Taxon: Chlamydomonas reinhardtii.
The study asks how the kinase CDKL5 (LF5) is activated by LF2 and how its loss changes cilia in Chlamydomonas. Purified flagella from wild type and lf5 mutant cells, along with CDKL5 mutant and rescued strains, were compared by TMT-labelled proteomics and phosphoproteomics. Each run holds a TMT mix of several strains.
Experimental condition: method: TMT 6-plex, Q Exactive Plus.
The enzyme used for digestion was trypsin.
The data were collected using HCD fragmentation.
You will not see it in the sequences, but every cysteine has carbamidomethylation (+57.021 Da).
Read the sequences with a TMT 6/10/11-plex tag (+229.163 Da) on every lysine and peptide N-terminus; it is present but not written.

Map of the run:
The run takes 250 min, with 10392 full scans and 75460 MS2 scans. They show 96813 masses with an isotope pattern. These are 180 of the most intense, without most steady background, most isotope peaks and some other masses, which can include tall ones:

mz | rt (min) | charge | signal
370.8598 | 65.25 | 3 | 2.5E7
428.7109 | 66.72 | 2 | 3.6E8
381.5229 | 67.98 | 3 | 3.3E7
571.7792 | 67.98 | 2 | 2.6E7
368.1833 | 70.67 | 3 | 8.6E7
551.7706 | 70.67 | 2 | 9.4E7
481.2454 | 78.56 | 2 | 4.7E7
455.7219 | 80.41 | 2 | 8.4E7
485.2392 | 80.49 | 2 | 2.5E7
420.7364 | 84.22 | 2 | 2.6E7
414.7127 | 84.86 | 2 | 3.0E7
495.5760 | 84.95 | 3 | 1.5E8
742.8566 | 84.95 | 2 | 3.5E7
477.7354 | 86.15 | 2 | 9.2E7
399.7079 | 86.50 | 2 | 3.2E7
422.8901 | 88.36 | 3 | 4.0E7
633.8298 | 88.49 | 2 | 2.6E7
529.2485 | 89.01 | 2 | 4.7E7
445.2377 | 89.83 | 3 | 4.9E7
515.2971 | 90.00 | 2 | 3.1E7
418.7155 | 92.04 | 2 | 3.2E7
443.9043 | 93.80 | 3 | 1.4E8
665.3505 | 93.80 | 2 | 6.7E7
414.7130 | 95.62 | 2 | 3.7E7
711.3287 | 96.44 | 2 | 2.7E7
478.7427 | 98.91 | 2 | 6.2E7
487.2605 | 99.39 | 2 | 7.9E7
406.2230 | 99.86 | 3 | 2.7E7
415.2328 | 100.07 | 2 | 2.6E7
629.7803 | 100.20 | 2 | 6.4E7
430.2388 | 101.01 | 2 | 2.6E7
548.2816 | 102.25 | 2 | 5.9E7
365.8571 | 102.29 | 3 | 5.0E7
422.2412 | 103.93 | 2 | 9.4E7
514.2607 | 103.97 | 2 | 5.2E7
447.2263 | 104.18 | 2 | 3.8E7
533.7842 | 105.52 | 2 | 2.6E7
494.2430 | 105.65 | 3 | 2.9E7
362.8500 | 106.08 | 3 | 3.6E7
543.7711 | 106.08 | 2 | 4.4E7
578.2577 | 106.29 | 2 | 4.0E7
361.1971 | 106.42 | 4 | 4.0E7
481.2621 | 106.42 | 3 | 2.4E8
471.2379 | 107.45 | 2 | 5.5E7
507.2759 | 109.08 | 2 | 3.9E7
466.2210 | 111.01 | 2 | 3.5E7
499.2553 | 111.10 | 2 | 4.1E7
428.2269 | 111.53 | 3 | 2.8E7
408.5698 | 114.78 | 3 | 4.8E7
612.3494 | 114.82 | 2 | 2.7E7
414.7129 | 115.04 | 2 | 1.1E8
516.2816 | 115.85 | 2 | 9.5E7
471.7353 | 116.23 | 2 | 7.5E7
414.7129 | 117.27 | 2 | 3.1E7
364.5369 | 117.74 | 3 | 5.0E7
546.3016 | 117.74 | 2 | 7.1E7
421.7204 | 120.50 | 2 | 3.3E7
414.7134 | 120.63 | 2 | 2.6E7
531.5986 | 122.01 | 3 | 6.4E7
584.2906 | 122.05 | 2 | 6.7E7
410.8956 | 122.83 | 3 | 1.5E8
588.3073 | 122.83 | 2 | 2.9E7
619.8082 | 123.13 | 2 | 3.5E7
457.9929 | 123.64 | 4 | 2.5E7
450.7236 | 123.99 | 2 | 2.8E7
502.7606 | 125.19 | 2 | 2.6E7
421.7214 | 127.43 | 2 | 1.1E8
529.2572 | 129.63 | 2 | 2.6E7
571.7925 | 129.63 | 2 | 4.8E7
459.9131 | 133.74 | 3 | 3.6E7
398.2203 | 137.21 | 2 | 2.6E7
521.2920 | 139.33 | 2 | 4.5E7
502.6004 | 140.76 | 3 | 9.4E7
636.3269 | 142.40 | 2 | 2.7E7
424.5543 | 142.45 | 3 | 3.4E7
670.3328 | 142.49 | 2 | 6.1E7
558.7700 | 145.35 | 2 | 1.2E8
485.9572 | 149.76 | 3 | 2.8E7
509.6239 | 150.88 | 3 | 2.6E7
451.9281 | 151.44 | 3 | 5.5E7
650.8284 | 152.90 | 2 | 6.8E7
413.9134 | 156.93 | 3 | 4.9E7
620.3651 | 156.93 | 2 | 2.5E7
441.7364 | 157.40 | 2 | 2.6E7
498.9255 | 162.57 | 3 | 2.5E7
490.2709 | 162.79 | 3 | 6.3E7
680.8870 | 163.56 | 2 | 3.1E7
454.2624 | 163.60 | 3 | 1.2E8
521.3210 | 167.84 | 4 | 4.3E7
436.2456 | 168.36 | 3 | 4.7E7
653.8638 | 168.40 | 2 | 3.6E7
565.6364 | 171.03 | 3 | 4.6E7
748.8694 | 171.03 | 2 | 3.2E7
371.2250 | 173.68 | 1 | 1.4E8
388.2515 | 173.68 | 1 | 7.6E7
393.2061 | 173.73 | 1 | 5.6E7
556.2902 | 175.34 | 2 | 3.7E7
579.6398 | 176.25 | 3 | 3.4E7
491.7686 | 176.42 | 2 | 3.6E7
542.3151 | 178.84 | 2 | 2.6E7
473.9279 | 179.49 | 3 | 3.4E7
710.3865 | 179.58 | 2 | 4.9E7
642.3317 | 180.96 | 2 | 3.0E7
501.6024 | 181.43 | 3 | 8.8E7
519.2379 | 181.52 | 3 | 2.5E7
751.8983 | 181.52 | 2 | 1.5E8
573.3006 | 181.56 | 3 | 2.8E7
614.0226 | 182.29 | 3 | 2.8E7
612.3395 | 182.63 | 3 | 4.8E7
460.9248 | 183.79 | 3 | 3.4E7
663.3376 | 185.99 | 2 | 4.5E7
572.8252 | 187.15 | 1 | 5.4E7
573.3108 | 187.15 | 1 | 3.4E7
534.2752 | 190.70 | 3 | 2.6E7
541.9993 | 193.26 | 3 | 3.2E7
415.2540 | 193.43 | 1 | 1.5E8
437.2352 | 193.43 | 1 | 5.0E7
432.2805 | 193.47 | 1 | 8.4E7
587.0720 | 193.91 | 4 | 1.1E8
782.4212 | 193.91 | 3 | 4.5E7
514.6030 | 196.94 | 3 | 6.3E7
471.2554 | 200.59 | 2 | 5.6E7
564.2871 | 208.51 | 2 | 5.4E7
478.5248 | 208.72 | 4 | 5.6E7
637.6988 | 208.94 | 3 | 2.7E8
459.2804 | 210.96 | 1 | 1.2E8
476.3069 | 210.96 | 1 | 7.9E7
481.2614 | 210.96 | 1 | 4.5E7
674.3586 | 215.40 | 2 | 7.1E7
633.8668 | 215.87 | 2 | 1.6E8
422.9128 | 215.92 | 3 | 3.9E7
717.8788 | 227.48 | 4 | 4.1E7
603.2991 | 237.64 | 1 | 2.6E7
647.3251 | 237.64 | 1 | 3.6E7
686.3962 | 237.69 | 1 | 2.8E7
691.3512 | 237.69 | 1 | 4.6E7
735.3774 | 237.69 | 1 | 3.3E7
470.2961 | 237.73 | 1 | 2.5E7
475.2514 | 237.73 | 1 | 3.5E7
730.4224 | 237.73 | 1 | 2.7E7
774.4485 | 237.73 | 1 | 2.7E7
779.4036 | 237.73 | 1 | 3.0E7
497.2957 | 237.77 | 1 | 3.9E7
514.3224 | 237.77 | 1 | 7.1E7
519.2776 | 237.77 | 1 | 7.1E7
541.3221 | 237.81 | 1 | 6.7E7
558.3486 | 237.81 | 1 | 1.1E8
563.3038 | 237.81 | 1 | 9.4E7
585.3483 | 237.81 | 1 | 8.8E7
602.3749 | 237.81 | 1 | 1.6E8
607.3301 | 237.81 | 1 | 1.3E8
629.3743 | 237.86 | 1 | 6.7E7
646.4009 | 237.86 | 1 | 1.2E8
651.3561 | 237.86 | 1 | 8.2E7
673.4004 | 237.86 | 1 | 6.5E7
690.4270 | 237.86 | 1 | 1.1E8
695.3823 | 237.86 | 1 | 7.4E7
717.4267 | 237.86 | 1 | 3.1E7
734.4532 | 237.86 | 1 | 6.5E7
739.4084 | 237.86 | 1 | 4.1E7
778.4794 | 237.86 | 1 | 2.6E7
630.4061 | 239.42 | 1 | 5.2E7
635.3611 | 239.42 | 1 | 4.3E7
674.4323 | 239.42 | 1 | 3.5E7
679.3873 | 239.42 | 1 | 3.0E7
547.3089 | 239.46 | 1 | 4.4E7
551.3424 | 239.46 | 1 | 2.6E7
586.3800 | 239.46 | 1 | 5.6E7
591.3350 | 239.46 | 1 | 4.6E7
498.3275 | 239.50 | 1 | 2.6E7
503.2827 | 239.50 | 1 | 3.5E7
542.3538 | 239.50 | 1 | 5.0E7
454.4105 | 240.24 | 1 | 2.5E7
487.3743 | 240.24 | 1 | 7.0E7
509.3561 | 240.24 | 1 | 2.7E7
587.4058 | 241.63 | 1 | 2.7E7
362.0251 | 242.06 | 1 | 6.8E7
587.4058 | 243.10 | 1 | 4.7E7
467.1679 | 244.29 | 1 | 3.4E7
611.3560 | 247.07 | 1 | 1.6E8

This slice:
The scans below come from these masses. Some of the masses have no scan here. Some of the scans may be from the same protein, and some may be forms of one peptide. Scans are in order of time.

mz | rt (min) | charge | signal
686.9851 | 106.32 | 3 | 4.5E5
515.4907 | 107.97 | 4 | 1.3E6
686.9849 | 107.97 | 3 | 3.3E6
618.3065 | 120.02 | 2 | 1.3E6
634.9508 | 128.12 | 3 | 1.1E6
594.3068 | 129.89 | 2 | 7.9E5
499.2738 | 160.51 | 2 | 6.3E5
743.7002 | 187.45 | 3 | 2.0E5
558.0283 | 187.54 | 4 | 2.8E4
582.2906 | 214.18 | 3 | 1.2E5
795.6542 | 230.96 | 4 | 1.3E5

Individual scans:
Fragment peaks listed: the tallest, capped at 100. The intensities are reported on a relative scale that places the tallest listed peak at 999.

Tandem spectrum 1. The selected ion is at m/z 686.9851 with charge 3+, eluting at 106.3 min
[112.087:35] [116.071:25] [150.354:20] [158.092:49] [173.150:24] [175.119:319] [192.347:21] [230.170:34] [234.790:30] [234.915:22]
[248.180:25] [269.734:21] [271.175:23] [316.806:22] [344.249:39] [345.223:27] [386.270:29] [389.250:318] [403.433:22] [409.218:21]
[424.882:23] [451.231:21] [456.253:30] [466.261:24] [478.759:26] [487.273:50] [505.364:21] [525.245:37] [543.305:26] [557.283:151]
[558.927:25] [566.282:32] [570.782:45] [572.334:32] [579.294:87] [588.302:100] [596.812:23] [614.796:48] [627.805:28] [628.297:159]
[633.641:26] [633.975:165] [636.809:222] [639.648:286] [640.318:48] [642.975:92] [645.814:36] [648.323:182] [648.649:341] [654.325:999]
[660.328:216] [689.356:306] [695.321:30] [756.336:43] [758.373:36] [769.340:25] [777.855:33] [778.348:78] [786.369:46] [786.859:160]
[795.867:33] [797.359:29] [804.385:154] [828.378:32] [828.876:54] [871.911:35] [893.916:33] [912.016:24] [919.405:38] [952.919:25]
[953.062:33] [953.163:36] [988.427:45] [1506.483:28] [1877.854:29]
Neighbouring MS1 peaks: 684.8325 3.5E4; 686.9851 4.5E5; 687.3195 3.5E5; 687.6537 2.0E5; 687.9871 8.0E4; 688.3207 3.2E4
Proposed peptides:
* RGETSGRS(+79.97)DDNADTIR - high
Source protein: adenylate kinase (CHLRE_01g029750v5, A0A2K3E6L7)
What each peak is: 175.119 (y1); 389.250 (y3); 689.356 (y6); 804.385 (y7); 919.405 (y8); 386.270 (b1); 572.334 (b3); 409.218 (b6^2+); 487.273 (b7^2+); 778.348 (b12^2+); 158.092 (y1-NH3); 271.175 (y2-NH3); 786.369 (y7-H2O); 988.427 (y9-H3PO4); 695.321 (y13-H3PO4^2+); 478.759 (b7-NH3^2+); 579.294 (b9-H3PO4^2+); 636.809 (b10-H3PO4^2+); 769.340 (b12-H2O^2+); 786.859 (b13-H3PO4^2+); 893.916 (b15-H3PO4^2+); 654.325 (prec-H3PO4^3+); 112.087 (imm. R-NH3); 230.170 (whole tag)

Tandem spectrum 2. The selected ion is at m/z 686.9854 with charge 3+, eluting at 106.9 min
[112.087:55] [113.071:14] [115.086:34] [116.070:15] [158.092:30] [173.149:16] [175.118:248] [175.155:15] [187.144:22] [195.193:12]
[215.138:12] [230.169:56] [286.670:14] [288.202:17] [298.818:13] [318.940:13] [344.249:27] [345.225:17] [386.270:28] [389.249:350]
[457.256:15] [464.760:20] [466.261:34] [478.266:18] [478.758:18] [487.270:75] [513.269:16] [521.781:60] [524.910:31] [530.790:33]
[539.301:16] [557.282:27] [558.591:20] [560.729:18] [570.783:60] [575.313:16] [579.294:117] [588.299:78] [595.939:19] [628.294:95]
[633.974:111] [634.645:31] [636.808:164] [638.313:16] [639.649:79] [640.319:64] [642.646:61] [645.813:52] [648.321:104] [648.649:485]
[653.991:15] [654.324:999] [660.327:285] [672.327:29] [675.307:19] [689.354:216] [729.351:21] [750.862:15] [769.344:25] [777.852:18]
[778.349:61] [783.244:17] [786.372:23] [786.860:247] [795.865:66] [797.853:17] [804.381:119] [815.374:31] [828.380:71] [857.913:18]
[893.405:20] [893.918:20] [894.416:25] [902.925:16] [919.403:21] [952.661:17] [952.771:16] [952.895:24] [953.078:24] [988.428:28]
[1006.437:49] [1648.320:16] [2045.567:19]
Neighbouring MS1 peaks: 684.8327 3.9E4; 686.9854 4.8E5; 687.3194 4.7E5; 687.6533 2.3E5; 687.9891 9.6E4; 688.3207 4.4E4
Proposed peptides:
* RGETS(+79.97)GRSDDNADTIR - low
* RGET(+79.97)SGRSDDNADTIR - low
* RGETSGRS(+79.97)DDNADTIR - very low
Same sequence; the site is what is uncertain.
Source protein: adenylate kinase (CHLRE_01g029750v5, A0A2K3E6L7)
What each peak is (top candidate): 175.118 (y1); 288.202 (y2); 389.249 (y3); 575.313 (y5); 689.354 (y6); 804.381 (y7); 919.403 (y8); 1006.437 (y9); 386.270 (b1); 286.670 (b3^2+); 158.092 (y1-NH3); 672.327 (y6-NH3); 786.372 (y7-H2O); 988.428 (y9-H2O); 478.266 (b7-H3PO4^2+); 521.781 (b8-H3PO4^2+); 579.294 (b9-H3PO4^2+); 636.808 (b10-H3PO4^2+); 729.351 (b12-H3PO4^2+); 786.860 (b13-H3PO4^2+); 893.918 (b15-H3PO4^2+); 654.324 (prec-H3PO4^3+); 187.144 (internal TI-CO); 215.138 (internal TI); 112.087 (imm. R-NH3); 230.169 (whole tag); 894.416 (b15-H3PO4^2+ isotope)

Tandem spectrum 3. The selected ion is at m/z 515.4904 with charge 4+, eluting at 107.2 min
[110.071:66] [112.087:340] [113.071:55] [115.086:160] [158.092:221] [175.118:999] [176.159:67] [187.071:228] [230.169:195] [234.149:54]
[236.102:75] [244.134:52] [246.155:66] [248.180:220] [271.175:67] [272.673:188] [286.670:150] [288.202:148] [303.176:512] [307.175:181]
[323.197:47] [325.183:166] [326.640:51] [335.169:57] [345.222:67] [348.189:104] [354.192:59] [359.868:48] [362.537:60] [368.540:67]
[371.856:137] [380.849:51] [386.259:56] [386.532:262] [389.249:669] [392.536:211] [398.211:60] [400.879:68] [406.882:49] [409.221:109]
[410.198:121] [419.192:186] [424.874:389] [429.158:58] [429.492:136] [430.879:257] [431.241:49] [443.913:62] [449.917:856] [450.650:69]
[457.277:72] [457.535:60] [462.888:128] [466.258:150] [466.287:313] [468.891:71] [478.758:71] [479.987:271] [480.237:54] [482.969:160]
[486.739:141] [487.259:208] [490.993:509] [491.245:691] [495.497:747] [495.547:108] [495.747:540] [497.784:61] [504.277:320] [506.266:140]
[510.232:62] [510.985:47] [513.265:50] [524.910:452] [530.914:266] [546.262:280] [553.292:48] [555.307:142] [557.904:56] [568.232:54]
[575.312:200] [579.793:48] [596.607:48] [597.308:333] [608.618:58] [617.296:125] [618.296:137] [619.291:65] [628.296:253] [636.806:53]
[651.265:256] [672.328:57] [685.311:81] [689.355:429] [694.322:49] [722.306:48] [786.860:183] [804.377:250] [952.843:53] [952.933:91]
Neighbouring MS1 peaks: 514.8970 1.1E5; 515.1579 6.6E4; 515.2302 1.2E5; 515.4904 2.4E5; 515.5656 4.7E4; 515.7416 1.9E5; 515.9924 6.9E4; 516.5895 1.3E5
The same neutral mass as scan 1, in a different charge state. The peaks in common include scan 1's b6^2+, y1, y3, y6 and y7.
Proposed peptides:
* RGETSGRS(+79.97)DDNADTIR - low
* RGET(+79.97)SGRSDDNADTIR - very low
* RGETS(+79.97)GRSDDNADTIR - very low
Same sequence; the site is what is uncertain.
Source protein: adenylate kinase (CHLRE_01g029750v5, A0A2K3E6L7)
What each peak is (top candidate): 175.118 (y1); 288.202 (y2); 389.249 (y3); 504.277 (y4); 575.312 (y5); 689.355 (y6); 804.377 (y7); 286.670 (b3^2+); 409.221 (b6^2+); 325.183 (b7^3+); 380.849 (b8^3+); 419.192 (b9^3+); 457.535 (b10^3+); 495.547 (b11^3+); 158.092 (y1-NH3); 271.175 (y2-NH3); 672.328 (y6-NH3); 555.307 (b3-NH3); 478.758 (b7-NH3^2+); 636.806 (b10-H3PO4^2+); 786.860 (b13-H3PO4^2+); 490.993 (prec-H3PO4^4+); 510.985 (prec-H2O^4+); 112.087 (imm. R-NH3); 230.169 (whole tag); 491.245 (prec-H3PO4^4+ isotope)

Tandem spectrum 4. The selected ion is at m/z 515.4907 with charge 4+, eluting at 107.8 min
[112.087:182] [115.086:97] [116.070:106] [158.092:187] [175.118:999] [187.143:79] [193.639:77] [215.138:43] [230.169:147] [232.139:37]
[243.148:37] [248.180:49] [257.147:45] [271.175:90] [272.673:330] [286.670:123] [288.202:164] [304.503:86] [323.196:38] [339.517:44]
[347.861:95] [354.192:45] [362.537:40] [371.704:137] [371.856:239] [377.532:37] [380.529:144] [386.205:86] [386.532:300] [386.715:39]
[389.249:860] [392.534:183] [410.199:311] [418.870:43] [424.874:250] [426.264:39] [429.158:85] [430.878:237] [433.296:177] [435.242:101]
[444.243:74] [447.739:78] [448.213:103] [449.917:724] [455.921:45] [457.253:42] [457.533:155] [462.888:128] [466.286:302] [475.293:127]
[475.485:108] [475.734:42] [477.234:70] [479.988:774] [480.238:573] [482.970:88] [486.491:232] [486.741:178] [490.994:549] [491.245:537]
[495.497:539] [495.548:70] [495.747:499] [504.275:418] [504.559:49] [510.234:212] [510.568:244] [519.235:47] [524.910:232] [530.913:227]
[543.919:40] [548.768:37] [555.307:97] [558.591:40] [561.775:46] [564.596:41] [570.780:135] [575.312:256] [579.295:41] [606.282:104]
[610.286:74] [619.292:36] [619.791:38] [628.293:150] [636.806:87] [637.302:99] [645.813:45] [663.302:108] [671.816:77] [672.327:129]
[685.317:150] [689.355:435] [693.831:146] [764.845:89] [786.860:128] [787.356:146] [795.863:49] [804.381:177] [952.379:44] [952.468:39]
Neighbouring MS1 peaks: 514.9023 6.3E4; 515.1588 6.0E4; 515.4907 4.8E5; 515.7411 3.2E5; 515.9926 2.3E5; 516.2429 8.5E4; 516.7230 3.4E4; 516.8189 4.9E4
The same neutral mass as scan 1, at another charge. A modification may sit on another residue here, which would move the fragments between the two sites. Shared peaks include that scan's y1, y3, y6 and y7.
Proposed peptides:
* RGETS(+79.97)GRSDDNADTIR - medium
* RGET(+79.97)SGRSDDNADTIR - very low
Same sequence; the site is what is uncertain.
Source protein: adenylate kinase (CHLRE_01g029750v5, A0A2K3E6L7)
What each peak is (top candidate): 175.118 (y1); 288.202 (y2); 389.249 (y3); 504.275 (y4); 575.312 (y5); 689.355 (y6); 804.381 (y7); 610.286 (y11^2+); 193.639 (b1^2+); 286.670 (b3^2+); 457.533 (b10^3+); 495.548 (b11^3+); 158.092 (y1-NH3); 271.175 (y2-NH3); 672.327 (y6-NH3); 787.356 (y7-NH3); 426.264 (b2-NH3); 555.307 (b3-NH3); 371.704 (b5-H3PO4^2+); 579.295 (b9-H3PO4^2+); 636.806 (b10-H3PO4^2+); 693.831 (b11-H3PO4^2+); 786.860 (b13-H3PO4^2+); 490.994 (prec-H3PO4^4+); 112.087 (imm. R-NH3); 230.169 (whole tag); 491.245 (prec-H3PO4^4+ isotope); 637.302 (b10-H3PO4^2+ isotope)

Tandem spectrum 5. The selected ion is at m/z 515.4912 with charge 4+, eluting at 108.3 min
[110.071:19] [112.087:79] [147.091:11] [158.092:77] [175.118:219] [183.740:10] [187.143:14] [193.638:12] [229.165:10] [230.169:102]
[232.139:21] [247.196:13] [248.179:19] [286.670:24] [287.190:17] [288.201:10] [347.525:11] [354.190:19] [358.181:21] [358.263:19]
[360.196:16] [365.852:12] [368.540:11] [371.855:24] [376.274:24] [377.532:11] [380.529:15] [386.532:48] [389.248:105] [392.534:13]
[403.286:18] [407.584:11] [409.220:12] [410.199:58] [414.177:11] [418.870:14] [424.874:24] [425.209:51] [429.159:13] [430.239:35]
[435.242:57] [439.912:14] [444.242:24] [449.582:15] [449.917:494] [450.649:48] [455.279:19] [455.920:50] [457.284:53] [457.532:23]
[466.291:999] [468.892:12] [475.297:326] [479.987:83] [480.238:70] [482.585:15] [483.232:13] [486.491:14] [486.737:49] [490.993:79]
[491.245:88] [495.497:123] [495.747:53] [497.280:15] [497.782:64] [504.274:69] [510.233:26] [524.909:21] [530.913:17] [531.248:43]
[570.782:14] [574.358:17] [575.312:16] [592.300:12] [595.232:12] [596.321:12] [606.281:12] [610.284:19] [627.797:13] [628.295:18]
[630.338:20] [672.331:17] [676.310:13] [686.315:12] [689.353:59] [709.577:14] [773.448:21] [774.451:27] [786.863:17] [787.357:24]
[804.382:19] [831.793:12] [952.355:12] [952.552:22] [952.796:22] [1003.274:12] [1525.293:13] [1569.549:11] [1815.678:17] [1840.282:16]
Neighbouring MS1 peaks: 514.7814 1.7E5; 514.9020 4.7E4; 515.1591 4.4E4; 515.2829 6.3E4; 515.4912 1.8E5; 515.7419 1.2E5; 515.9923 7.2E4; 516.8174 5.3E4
The same neutral mass as scan 1, in a different charge state, but 2 min later. Recurring here: that scan's b6^2+, y1, y3, y6 and y7.
Proposed peptides:
* RGETSGRS(+79.97)DDNADTIR - low
* RGETS(+79.97)GRSDDNADTIR - very low
* RGET(+79.97)SGRSDDNADTIR - very low
Same sequence; the site is what is uncertain.
Source protein: adenylate kinase (CHLRE_01g029750v5, A0A2K3E6L7)
What each peak is (top candidate): 175.118 (y1); 288.201 (y2); 389.248 (y3); 504.274 (y4); 575.312 (y5); 689.353 (y6); 804.382 (y7); 193.638 (b1^2+); 286.670 (b3^2+); 409.220 (b6^2+); 457.532 (b10^3+); 158.092 (y1-NH3); 672.331 (y6-NH3); 787.357 (y7-NH3); 786.863 (b13-H3PO4^2+); 490.993 (prec-H3PO4^4+); 112.087 (imm. R-NH3); 230.169 (whole tag); 491.245 (prec-H3PO4^4+ isotope)

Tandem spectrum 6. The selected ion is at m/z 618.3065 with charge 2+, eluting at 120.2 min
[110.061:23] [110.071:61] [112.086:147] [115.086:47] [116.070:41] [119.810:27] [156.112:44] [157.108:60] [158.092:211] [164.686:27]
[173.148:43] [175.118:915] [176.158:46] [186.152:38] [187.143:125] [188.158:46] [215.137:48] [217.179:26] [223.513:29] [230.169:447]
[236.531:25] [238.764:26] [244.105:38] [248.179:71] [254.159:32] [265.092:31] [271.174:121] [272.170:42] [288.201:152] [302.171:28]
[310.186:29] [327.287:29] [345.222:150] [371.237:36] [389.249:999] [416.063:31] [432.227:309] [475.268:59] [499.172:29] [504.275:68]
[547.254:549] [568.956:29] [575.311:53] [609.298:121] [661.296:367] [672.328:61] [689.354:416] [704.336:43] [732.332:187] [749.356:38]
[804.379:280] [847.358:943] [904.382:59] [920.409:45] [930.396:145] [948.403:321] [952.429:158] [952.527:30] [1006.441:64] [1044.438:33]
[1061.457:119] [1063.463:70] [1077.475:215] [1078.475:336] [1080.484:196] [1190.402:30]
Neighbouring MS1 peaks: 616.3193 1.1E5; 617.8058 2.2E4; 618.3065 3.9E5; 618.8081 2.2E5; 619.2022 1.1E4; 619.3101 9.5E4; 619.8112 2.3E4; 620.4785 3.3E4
Relative to scan 1, the neutral mass is about 823.34 Da lighter. Shared peaks include scan 1's y1, y3, y6 and y7.
Proposed peptides:
* SDDNADTIR - high
Source protein: adenylate kinase (CHLRE_01g029750v5, A0A2K3E6L7)
What each peak is: 175.118 (y1); 288.201 (y2); 389.249 (y3); 504.275 (y4); 575.311 (y5); 689.354 (y6); 804.379 (y7); 432.227 (b2); 547.254 (b3); 661.296 (b4); 732.332 (b5); 847.358 (b6); 948.403 (b7); 157.108 (y1-H2O); 158.092 (y1-NH3); 271.174 (y2-NH3); 371.237 (y3-H2O); 672.328 (y6-NH3); 930.396 (b7-H2O); 704.336 (a5); 920.409 (a7); 609.298 (prec-H2O^2+); 187.143 (internal TI-CO); 215.137 (internal TI); 112.086 (imm. R-NH3); 230.169 (whole tag)

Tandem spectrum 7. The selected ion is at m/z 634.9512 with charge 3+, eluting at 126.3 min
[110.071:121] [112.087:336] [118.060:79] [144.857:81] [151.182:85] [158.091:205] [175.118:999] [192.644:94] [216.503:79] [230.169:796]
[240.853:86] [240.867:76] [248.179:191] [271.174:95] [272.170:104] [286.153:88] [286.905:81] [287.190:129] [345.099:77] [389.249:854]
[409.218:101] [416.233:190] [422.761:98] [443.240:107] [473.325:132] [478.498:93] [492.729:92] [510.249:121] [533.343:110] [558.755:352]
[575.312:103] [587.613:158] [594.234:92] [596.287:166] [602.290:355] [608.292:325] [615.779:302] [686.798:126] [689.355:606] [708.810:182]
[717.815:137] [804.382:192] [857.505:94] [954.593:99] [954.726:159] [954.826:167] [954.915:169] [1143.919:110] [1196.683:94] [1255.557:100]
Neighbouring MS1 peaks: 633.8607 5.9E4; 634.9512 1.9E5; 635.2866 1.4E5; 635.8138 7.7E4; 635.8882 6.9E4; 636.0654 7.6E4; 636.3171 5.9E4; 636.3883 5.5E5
Relative to scan 1, the neutral mass is about 156.10 Da lighter. The peaks in common include scan 1's y1, y3, y6 and y7. Shifted by that mass, divided by the ion's charge: scan 1's b3 to 416.233 (b2 here), b7^2+ to 409.218 (b6^2+ here).
Proposed peptides:
* GETSGRS(+79.97)DDNADTIR - medium
* GETS(+79.97)GRSDDNADTIR - very low
* GET(+79.97)SGRSDDNADTIR - very low
Same sequence; the site is what is uncertain.
Source protein: adenylate kinase (CHLRE_01g029750v5, A0A2K3E6L7)
What each peak is (top candidate): 175.118 (y1); 389.249 (y3); 575.312 (y5); 689.355 (y6); 804.382 (y7); 287.190 (b1); 416.233 (b2); 409.218 (b6^2+); 158.091 (y1-NH3); 271.174 (y2-NH3); 558.755 (b9-H3PO4^2+); 615.779 (b10-H3PO4^2+); 708.810 (b12-H3PO4^2+); 602.290 (prec-H3PO4^3+); 112.087 (imm. R-NH3); 230.169 (whole tag)

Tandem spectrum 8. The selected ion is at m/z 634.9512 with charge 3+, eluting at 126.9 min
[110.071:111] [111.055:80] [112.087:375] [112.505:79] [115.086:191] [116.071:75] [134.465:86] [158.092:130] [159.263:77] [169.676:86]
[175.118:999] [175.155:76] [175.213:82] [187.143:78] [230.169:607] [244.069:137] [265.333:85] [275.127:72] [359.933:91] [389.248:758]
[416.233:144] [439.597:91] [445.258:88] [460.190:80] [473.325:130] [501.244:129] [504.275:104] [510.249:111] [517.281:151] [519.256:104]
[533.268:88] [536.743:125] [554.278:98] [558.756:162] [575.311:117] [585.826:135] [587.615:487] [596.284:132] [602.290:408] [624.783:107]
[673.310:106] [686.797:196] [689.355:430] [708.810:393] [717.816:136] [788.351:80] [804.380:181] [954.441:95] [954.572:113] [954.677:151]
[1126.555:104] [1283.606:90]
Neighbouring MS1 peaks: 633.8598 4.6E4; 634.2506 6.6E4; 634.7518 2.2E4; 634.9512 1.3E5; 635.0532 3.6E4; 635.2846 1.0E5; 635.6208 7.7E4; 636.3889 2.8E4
Against scan 1, the neutral mass is about 156.10 Da lighter. The peaks in common include scan 1's y1, y3, y6 and y7. Moved by the same mass: that scan's b3 to 416.233 (b2 here).
Proposed peptides:
* GETSGRS(+79.97)DDNADTIR - low
* GETS(+79.97)GRSDDNADTIR - very low
Same sequence; the site is what is uncertain.
Source protein: adenylate kinase (CHLRE_01g029750v5, A0A2K3E6L7)
What each peak is (top candidate): 175.118 (y1); 389.248 (y3); 504.275 (y4); 575.311 (y5); 689.355 (y6); 804.380 (y7); 416.233 (b2); 517.281 (b3); 158.092 (y1-NH3); 501.244 (b8-H3PO4^2+); 558.756 (b9-H3PO4^2+); 708.810 (b12-H3PO4^2+); 602.290 (prec-H3PO4^3+); 112.087 (imm. R-NH3); 230.169 (whole tag)

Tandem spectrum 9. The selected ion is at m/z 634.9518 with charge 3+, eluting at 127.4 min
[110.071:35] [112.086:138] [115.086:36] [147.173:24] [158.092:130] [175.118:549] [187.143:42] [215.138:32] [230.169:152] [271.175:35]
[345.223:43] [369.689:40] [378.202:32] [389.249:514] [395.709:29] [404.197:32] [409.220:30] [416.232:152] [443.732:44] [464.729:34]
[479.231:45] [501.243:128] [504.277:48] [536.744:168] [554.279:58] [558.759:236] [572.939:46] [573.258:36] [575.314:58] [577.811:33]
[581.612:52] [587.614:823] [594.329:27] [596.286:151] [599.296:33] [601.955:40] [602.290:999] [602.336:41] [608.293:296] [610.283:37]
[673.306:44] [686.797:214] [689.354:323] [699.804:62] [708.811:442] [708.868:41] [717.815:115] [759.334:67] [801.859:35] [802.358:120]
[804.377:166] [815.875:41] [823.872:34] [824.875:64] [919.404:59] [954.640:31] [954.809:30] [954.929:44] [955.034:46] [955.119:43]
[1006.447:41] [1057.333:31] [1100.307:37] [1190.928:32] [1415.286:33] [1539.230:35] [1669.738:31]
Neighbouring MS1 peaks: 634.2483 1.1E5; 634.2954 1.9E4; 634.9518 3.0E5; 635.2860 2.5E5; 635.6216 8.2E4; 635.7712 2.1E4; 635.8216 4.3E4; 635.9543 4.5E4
Relative to scan 1, the neutral mass is about 156.10 Da lighter. The peaks in common include scan 1's y1, y3, y6, y7 and y8. Shifted by that mass: scan 1's b3 to 416.232 (b2 here).
Proposed peptides:
* GETS(+79.97)GRSDDNADTIR - low
* GET(+79.97)SGRSDDNADTIR - very low
* GETSGRS(+79.97)DDNADTIR - very low
Same sequence; the site is what is uncertain.
Source protein: adenylate kinase (CHLRE_01g029750v5, A0A2K3E6L7)
What each peak is (top candidate): 175.118 (y1); 389.249 (y3); 504.277 (y4); 575.314 (y5); 689.354 (y6); 804.377 (y7); 919.404 (y8); 1006.447 (y9); 610.283 (y11^2+); 416.232 (b2); 158.092 (y1-NH3); 271.175 (y2-NH3); 573.258 (y10-NH3^2+); 443.732 (b7-H3PO4^2+); 501.243 (b8-H3PO4^2+); 558.759 (b9-H3PO4^2+); 708.811 (b12-H3PO4^2+); 759.334 (b13-H3PO4^2+); 815.875 (b14-H3PO4^2+); 602.290 (prec-H3PO4^3+); 187.143 (internal TI-CO); 215.138 (internal TI); 112.086 (imm. R-NH3); 230.169 (whole tag)

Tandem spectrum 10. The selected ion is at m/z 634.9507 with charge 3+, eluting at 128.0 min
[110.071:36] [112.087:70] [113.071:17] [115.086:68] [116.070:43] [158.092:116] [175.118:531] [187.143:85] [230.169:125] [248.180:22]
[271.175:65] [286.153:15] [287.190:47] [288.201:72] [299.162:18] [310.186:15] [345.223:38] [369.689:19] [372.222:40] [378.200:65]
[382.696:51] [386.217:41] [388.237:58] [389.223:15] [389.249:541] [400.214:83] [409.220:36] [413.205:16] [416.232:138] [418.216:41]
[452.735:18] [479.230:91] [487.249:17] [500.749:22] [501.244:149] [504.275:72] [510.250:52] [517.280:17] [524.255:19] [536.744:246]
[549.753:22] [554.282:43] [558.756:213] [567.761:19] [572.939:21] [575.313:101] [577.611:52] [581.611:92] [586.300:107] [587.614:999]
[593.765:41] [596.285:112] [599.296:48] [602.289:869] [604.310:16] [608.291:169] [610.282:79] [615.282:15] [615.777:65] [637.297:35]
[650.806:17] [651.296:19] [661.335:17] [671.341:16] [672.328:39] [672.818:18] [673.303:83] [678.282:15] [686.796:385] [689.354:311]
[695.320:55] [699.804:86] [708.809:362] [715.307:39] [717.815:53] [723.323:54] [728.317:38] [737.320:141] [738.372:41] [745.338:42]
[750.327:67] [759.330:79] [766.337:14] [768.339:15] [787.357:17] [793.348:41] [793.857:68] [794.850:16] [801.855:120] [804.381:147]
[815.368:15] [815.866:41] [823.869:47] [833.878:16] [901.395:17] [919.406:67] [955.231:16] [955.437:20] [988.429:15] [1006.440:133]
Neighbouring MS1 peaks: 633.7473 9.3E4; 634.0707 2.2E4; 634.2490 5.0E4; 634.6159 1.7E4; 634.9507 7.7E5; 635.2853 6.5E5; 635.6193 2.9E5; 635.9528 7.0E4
Against scan 1, this peptide measures about 156.10 Da lighter. The peaks in common include that scan's y1, y3, y6, y7 and y8. Shifted by that mass: that scan's b3 to 416.232 (b2 here).
Proposed peptides:
* GETS(+79.97)GRSDDNADTIR - medium
* GETSGRS(+79.97)DDNADTIR - very low
Same sequence; the site is what is uncertain.
Source protein: adenylate kinase (CHLRE_01g029750v5, A0A2K3E6L7)
What each peak is (top candidate): 175.118 (y1); 288.201 (y2); 389.249 (y3); 504.275 (y4); 575.313 (y5); 689.354 (y6); 804.381 (y7); 919.406 (y8); 1006.440 (y9); 610.282 (y11^2+); 287.190 (b1); 416.232 (b2); 517.280 (b3); 158.092 (y1-NH3); 271.175 (y2-NH3); 372.222 (y3-NH3); 487.249 (y4-NH3); 671.341 (y6-H2O); 672.328 (y6-NH3); 787.357 (y7-NH3); 901.395 (y8-H2O); 988.429 (y9-H2O); 695.320 (y13-H3PO4^2+); 586.300 (b4-H3PO4); 400.214 (b6-H3PO4^2+); 501.244 (b8-H3PO4^2+); 558.756 (b9-H3PO4^2+); 615.777 (b10-H3PO4^2+); 651.296 (b11-H3PO4^2+); 708.809 (b12-H3PO4^2+); 759.330 (b13-H3PO4^2+); 388.237 (a2); 602.289 (prec-H3PO4^3+); 112.087 (imm. R-NH3); 230.169 (whole tag)

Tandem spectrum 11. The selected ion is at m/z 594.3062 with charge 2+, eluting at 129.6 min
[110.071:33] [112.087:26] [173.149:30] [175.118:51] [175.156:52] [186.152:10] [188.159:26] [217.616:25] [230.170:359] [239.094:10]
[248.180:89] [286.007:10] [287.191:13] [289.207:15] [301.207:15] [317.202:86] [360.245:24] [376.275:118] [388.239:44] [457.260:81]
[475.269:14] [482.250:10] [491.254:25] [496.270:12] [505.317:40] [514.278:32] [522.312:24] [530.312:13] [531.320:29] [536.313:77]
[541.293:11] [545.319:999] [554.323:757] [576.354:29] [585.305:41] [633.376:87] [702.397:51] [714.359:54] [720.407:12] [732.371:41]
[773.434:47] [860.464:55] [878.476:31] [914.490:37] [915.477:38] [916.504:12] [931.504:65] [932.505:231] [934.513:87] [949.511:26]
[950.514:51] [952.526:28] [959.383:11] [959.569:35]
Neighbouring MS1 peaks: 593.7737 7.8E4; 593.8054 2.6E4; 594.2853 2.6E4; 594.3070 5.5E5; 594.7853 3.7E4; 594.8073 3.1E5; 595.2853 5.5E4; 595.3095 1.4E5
Proposed peptides:
* SAS(+79.97)GAEK - fairly high
Source protein: PGG domain-containing protein (CHLRE_04g211650v5, A0A2K3DU17)
What each peak is: 376.275 (y1); 505.317 (y2); 576.354 (y3); 633.376 (y4); 317.202 (b1); 388.239 (b2); 702.397 (y5-H3PO4); 773.434 (y6-H3PO4); 457.260 (b3-H3PO4); 514.278 (b4-H3PO4); 714.359 (b6-H3PO4); 289.207 (a1); 360.245 (a2); 545.319 (prec-H3PO4^2+); 585.305 (prec-H2O^2+); 230.170 (whole tag)

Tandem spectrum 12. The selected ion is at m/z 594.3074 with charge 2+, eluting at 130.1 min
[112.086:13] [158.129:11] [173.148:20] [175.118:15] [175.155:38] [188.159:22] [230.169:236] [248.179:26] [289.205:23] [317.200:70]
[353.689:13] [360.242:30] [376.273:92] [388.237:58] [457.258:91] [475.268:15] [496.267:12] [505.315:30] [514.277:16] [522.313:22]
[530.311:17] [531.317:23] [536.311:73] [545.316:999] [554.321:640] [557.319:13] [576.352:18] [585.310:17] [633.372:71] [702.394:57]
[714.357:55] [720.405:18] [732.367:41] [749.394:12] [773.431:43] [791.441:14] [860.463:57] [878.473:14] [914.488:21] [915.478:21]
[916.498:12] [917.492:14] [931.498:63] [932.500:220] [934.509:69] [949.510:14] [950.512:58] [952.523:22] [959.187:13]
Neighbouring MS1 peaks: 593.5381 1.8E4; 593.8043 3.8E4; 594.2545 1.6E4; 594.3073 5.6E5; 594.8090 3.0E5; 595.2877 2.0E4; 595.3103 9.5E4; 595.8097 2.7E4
Same precursor as scan 11. Recurring here: that scan's b1, b2, y1, y2, y3 and y4.
Proposed peptides:
* SAS(+79.97)GAEK - high
Source protein: PGG domain-containing protein (CHLRE_04g211650v5, A0A2K3DU17)
What each peak is: 376.273 (y1); 505.315 (y2); 576.352 (y3); 633.372 (y4); 317.200 (b1); 388.237 (b2); 702.394 (y5-H3PO4); 773.431 (y6-H3PO4); 457.258 (b3-H3PO4); 514.277 (b4-H3PO4); 585.310 (b5-H3PO4); 714.357 (b6-H3PO4); 289.205 (a1); 360.242 (a2); 545.316 (prec-H3PO4^2+); 230.169 (whole tag)

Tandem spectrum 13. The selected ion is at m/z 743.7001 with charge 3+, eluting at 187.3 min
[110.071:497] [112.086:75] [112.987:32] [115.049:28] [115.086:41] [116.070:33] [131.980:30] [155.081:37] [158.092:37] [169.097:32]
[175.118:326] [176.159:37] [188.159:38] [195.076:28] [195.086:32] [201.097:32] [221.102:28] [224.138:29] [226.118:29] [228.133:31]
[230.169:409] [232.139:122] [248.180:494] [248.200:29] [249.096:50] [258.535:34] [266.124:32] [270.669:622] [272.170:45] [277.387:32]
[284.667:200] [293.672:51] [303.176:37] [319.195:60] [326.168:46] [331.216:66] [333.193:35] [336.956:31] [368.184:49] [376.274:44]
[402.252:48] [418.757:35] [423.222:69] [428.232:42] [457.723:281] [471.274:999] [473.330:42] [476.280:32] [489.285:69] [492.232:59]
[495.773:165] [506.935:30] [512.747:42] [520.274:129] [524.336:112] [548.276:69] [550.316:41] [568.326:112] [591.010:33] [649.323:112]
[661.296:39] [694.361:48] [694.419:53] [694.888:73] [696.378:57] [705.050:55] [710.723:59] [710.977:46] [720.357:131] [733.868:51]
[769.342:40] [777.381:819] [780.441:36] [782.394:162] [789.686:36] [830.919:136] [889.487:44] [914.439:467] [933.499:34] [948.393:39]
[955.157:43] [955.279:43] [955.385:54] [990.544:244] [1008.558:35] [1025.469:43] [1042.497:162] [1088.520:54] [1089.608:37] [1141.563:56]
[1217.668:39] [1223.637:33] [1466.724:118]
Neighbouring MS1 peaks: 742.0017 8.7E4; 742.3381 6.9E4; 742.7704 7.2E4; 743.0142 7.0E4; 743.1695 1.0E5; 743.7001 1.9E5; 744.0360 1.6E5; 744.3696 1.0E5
Proposed peptides:
* TAS(+79.97)PPPLDVQHGATGSTQR - high
Source protein: Uncharacterized protein (CHLRE_06g278950v5, A0A2K3DPL3)
What each peak is: 175.118 (y1); 303.176 (y2); 548.276 (y5); 649.323 (y6); 720.357 (y7); 777.381 (y8); 914.439 (y9); 457.723 (y9^2+); 1042.497 (y10); 1141.563 (y11); 1466.724 (y14); 733.868 (y14^2+); 782.394 (y15^2+); 830.919 (y16^2+); 331.216 (b1); 402.252 (b2); 1088.520 (b8); 158.092 (y1-NH3); 1025.469 (y10-NH3); 512.747 (y10-H2O^2+); 471.274 (b3-H3PO4); 568.326 (b4-H3PO4); 990.544 (b8-H3PO4); 1089.608 (b9-H3PO4); 1217.668 (b10-H3PO4); 195.086 (internal HG); 228.133 (internal VQ); 266.124 (internal QH); 326.168 (internal PLD); 423.222 (internal PPLD); 520.274 (internal PPPLD); 110.071 (imm. H); 112.086 (imm. R-NH3); 230.169 (whole tag)

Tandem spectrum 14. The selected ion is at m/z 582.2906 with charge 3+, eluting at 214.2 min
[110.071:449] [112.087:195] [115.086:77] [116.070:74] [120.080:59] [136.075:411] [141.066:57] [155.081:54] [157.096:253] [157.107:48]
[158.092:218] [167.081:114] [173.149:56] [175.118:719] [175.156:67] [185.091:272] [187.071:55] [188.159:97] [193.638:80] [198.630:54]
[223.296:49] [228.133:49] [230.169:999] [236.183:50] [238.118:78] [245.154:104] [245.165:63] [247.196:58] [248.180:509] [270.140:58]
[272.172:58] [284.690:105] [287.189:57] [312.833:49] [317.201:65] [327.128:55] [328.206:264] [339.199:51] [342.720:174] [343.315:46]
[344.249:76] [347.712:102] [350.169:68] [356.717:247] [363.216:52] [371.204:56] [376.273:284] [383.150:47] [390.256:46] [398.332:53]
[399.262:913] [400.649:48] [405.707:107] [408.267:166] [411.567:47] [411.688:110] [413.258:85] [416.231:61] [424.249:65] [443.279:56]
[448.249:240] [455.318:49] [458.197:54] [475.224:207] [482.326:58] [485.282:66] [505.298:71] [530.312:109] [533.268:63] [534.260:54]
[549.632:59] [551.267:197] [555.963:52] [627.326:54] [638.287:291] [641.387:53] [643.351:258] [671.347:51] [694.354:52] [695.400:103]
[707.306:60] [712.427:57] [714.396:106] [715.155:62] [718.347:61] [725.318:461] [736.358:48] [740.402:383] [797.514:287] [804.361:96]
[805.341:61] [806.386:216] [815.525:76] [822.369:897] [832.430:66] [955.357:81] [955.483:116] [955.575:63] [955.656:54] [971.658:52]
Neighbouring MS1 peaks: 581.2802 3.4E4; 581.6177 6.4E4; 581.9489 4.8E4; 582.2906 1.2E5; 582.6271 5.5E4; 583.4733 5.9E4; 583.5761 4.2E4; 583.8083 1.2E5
Proposed peptides:
* RLS(+79.97)SGIPSYGGGER - fairly high
* RLSS(+79.97)GIPSYGGGER - very low
Same sequence; the site is what is uncertain.
Source protein: Uncharacterized protein (CHLRE_06g278950v5, A0A2K3DPL3)
What each peak is (top candidate): 175.118 (y1); 475.224 (y5); 238.118 (y5^2+); 638.287 (y6); 725.318 (y7); 822.369 (y8); 411.688 (y8^2+); 193.638 (b1^2+); 405.707 (b5^2+); 157.107 (y1-H2O); 158.092 (y1-NH3); 458.197 (y5-NH3); 707.306 (y7-H2O); 804.361 (y8-H2O); 805.341 (y8-NH3); 482.326 (b2-NH3); 284.690 (b3-H3PO4^2+); 736.358 (b4-NH3); 328.206 (b4-H3PO4^2+); 712.427 (b5-H3PO4); 356.717 (b5-H3PO4^2+); 413.258 (b6-H3PO4^2+); 505.298 (b8-H3PO4^2+); 549.632 (prec-H3PO4^3+); 112.087 (imm. R-NH3); 136.075 (imm. Y); 230.169 (whole tag)

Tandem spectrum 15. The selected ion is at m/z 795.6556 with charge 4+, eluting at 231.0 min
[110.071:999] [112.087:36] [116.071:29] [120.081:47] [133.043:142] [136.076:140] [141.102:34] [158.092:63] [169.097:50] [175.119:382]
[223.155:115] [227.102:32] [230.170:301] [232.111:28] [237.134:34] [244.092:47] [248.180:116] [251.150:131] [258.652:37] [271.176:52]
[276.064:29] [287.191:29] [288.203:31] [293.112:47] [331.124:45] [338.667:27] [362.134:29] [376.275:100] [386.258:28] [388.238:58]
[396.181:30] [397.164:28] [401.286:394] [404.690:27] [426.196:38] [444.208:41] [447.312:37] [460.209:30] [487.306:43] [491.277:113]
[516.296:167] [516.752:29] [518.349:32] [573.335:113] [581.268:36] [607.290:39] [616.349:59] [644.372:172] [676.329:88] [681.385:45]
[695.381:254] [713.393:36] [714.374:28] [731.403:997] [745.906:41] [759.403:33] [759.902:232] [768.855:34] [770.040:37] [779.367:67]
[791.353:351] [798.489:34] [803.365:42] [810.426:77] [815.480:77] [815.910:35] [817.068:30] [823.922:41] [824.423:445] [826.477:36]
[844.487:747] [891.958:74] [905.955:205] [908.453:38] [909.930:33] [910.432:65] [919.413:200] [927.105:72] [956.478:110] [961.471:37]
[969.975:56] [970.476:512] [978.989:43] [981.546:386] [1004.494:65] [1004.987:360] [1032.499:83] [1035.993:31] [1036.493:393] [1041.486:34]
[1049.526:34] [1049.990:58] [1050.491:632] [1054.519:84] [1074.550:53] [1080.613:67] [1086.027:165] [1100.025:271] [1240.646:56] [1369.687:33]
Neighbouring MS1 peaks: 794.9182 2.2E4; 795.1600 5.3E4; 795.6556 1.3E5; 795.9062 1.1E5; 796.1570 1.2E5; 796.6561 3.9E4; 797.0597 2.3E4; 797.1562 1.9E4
Proposed peptides:
* GTQCDQIKEEYECVHLSAGDLLR - high
Source protein: adenylate kinase (CHLRE_01g029750v5, A0A2K3E6L7)
What each peak is: 175.119 (y1); 288.203 (y2); 401.286 (y3); 573.335 (y5); 644.372 (y6); 731.403 (y7); 844.487 (y8); 981.546 (y9); 491.277 (y9^2+); 1080.613 (y10); 1240.646 (y11); 1369.687 (y12); 1074.550 (y16^2+); 287.191 (b1); 388.238 (b2); 516.296 (b3); 676.329 (b4); 791.353 (b5); 919.413 (b6); 1032.499 (b7); 695.381 (b8^2+); 759.902 (b9^2+); 824.423 (b10^2+); 905.955 (b11^2+); 970.476 (b12^2+); 1050.491 (b13^2+); 1100.025 (b14^2+); 779.367 (b15^3+); 817.068 (b16^3+); 927.105 (b20^3+); 158.092 (y1-NH3); 271.176 (y2-NH3); 713.393 (y7-H2O); 714.374 (y7-NH3); 826.477 (y8-H2O); 815.910 (b10-NH3^2+); 961.471 (b12-H2O^2+); 1041.486 (b13-H2O^2+); 223.155 (internal HL-CO); 237.134 (internal VH); 244.092 (internal DQ); 251.150 (internal HL); 276.064 (internal CD); 293.112 (internal EY); 331.124 (internal SAGD); 397.164 (internal CVH); 487.306 (internal KE); 616.349 (internal KEE); 110.071 (imm. H); 112.087 (imm. R-NH3); 133.043 (imm. C(cam)); 136.076 (imm. Y); 230.170 (whole tag)

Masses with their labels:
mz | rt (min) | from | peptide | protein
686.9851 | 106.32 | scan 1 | RGETSGRS(+79.97)DDNADTIR | adenylate kinase (A0A2K3E6L7)
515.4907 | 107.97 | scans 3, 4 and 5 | RGETS(+79.97)GRSDDNADTIR (site uncertain) | adenylate kinase (A0A2K3E6L7)
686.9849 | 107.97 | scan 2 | RGETS(+79.97)GRSDDNADTIR (site uncertain) | adenylate kinase (A0A2K3E6L7)
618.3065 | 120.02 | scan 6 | SDDNADTIR | adenylate kinase (A0A2K3E6L7)
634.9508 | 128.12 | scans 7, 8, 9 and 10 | GETS(+79.97)GRSDDNADTIR (site uncertain) | adenylate kinase (A0A2K3E6L7)
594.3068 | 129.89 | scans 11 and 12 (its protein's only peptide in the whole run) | SAS(+79.97)GAEK | PGG domain-containing protein (A0A2K3DU17) (rests on one peptide)
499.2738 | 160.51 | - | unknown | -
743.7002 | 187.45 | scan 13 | TAS(+79.97)PPPLDVQHGATGSTQR | Uncharacterized protein (A0A2K3DPL3)
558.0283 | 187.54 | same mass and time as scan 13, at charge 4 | TAS(+79.97)PPPLDVQHGATGSTQR | Uncharacterized protein (A0A2K3DPL3)
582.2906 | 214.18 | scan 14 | RLS(+79.97)SGIPSYGGGER (site uncertain) | Uncharacterized protein (A0A2K3DPL3)
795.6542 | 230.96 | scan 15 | GTQCDQIKEEYECVHLSAGDLLR | adenylate kinase (A0A2K3E6L7)

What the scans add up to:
- Scans 1, 2, 3, 4, 5, 6, 7, 8, 9, 10 and 15: 4 peptides of adenylate kinase (CHLRE_01g029750v5, A0A2K3E6L7). These scans cover residues 183-198 and 514-536 of its 1747 residues.
- Scans 13 and 14: 2 peptides of Uncharacterized protein (CHLRE_06g278950v5, A0A2K3DPL3). These scans cover residues 210-242 of its 936 residues.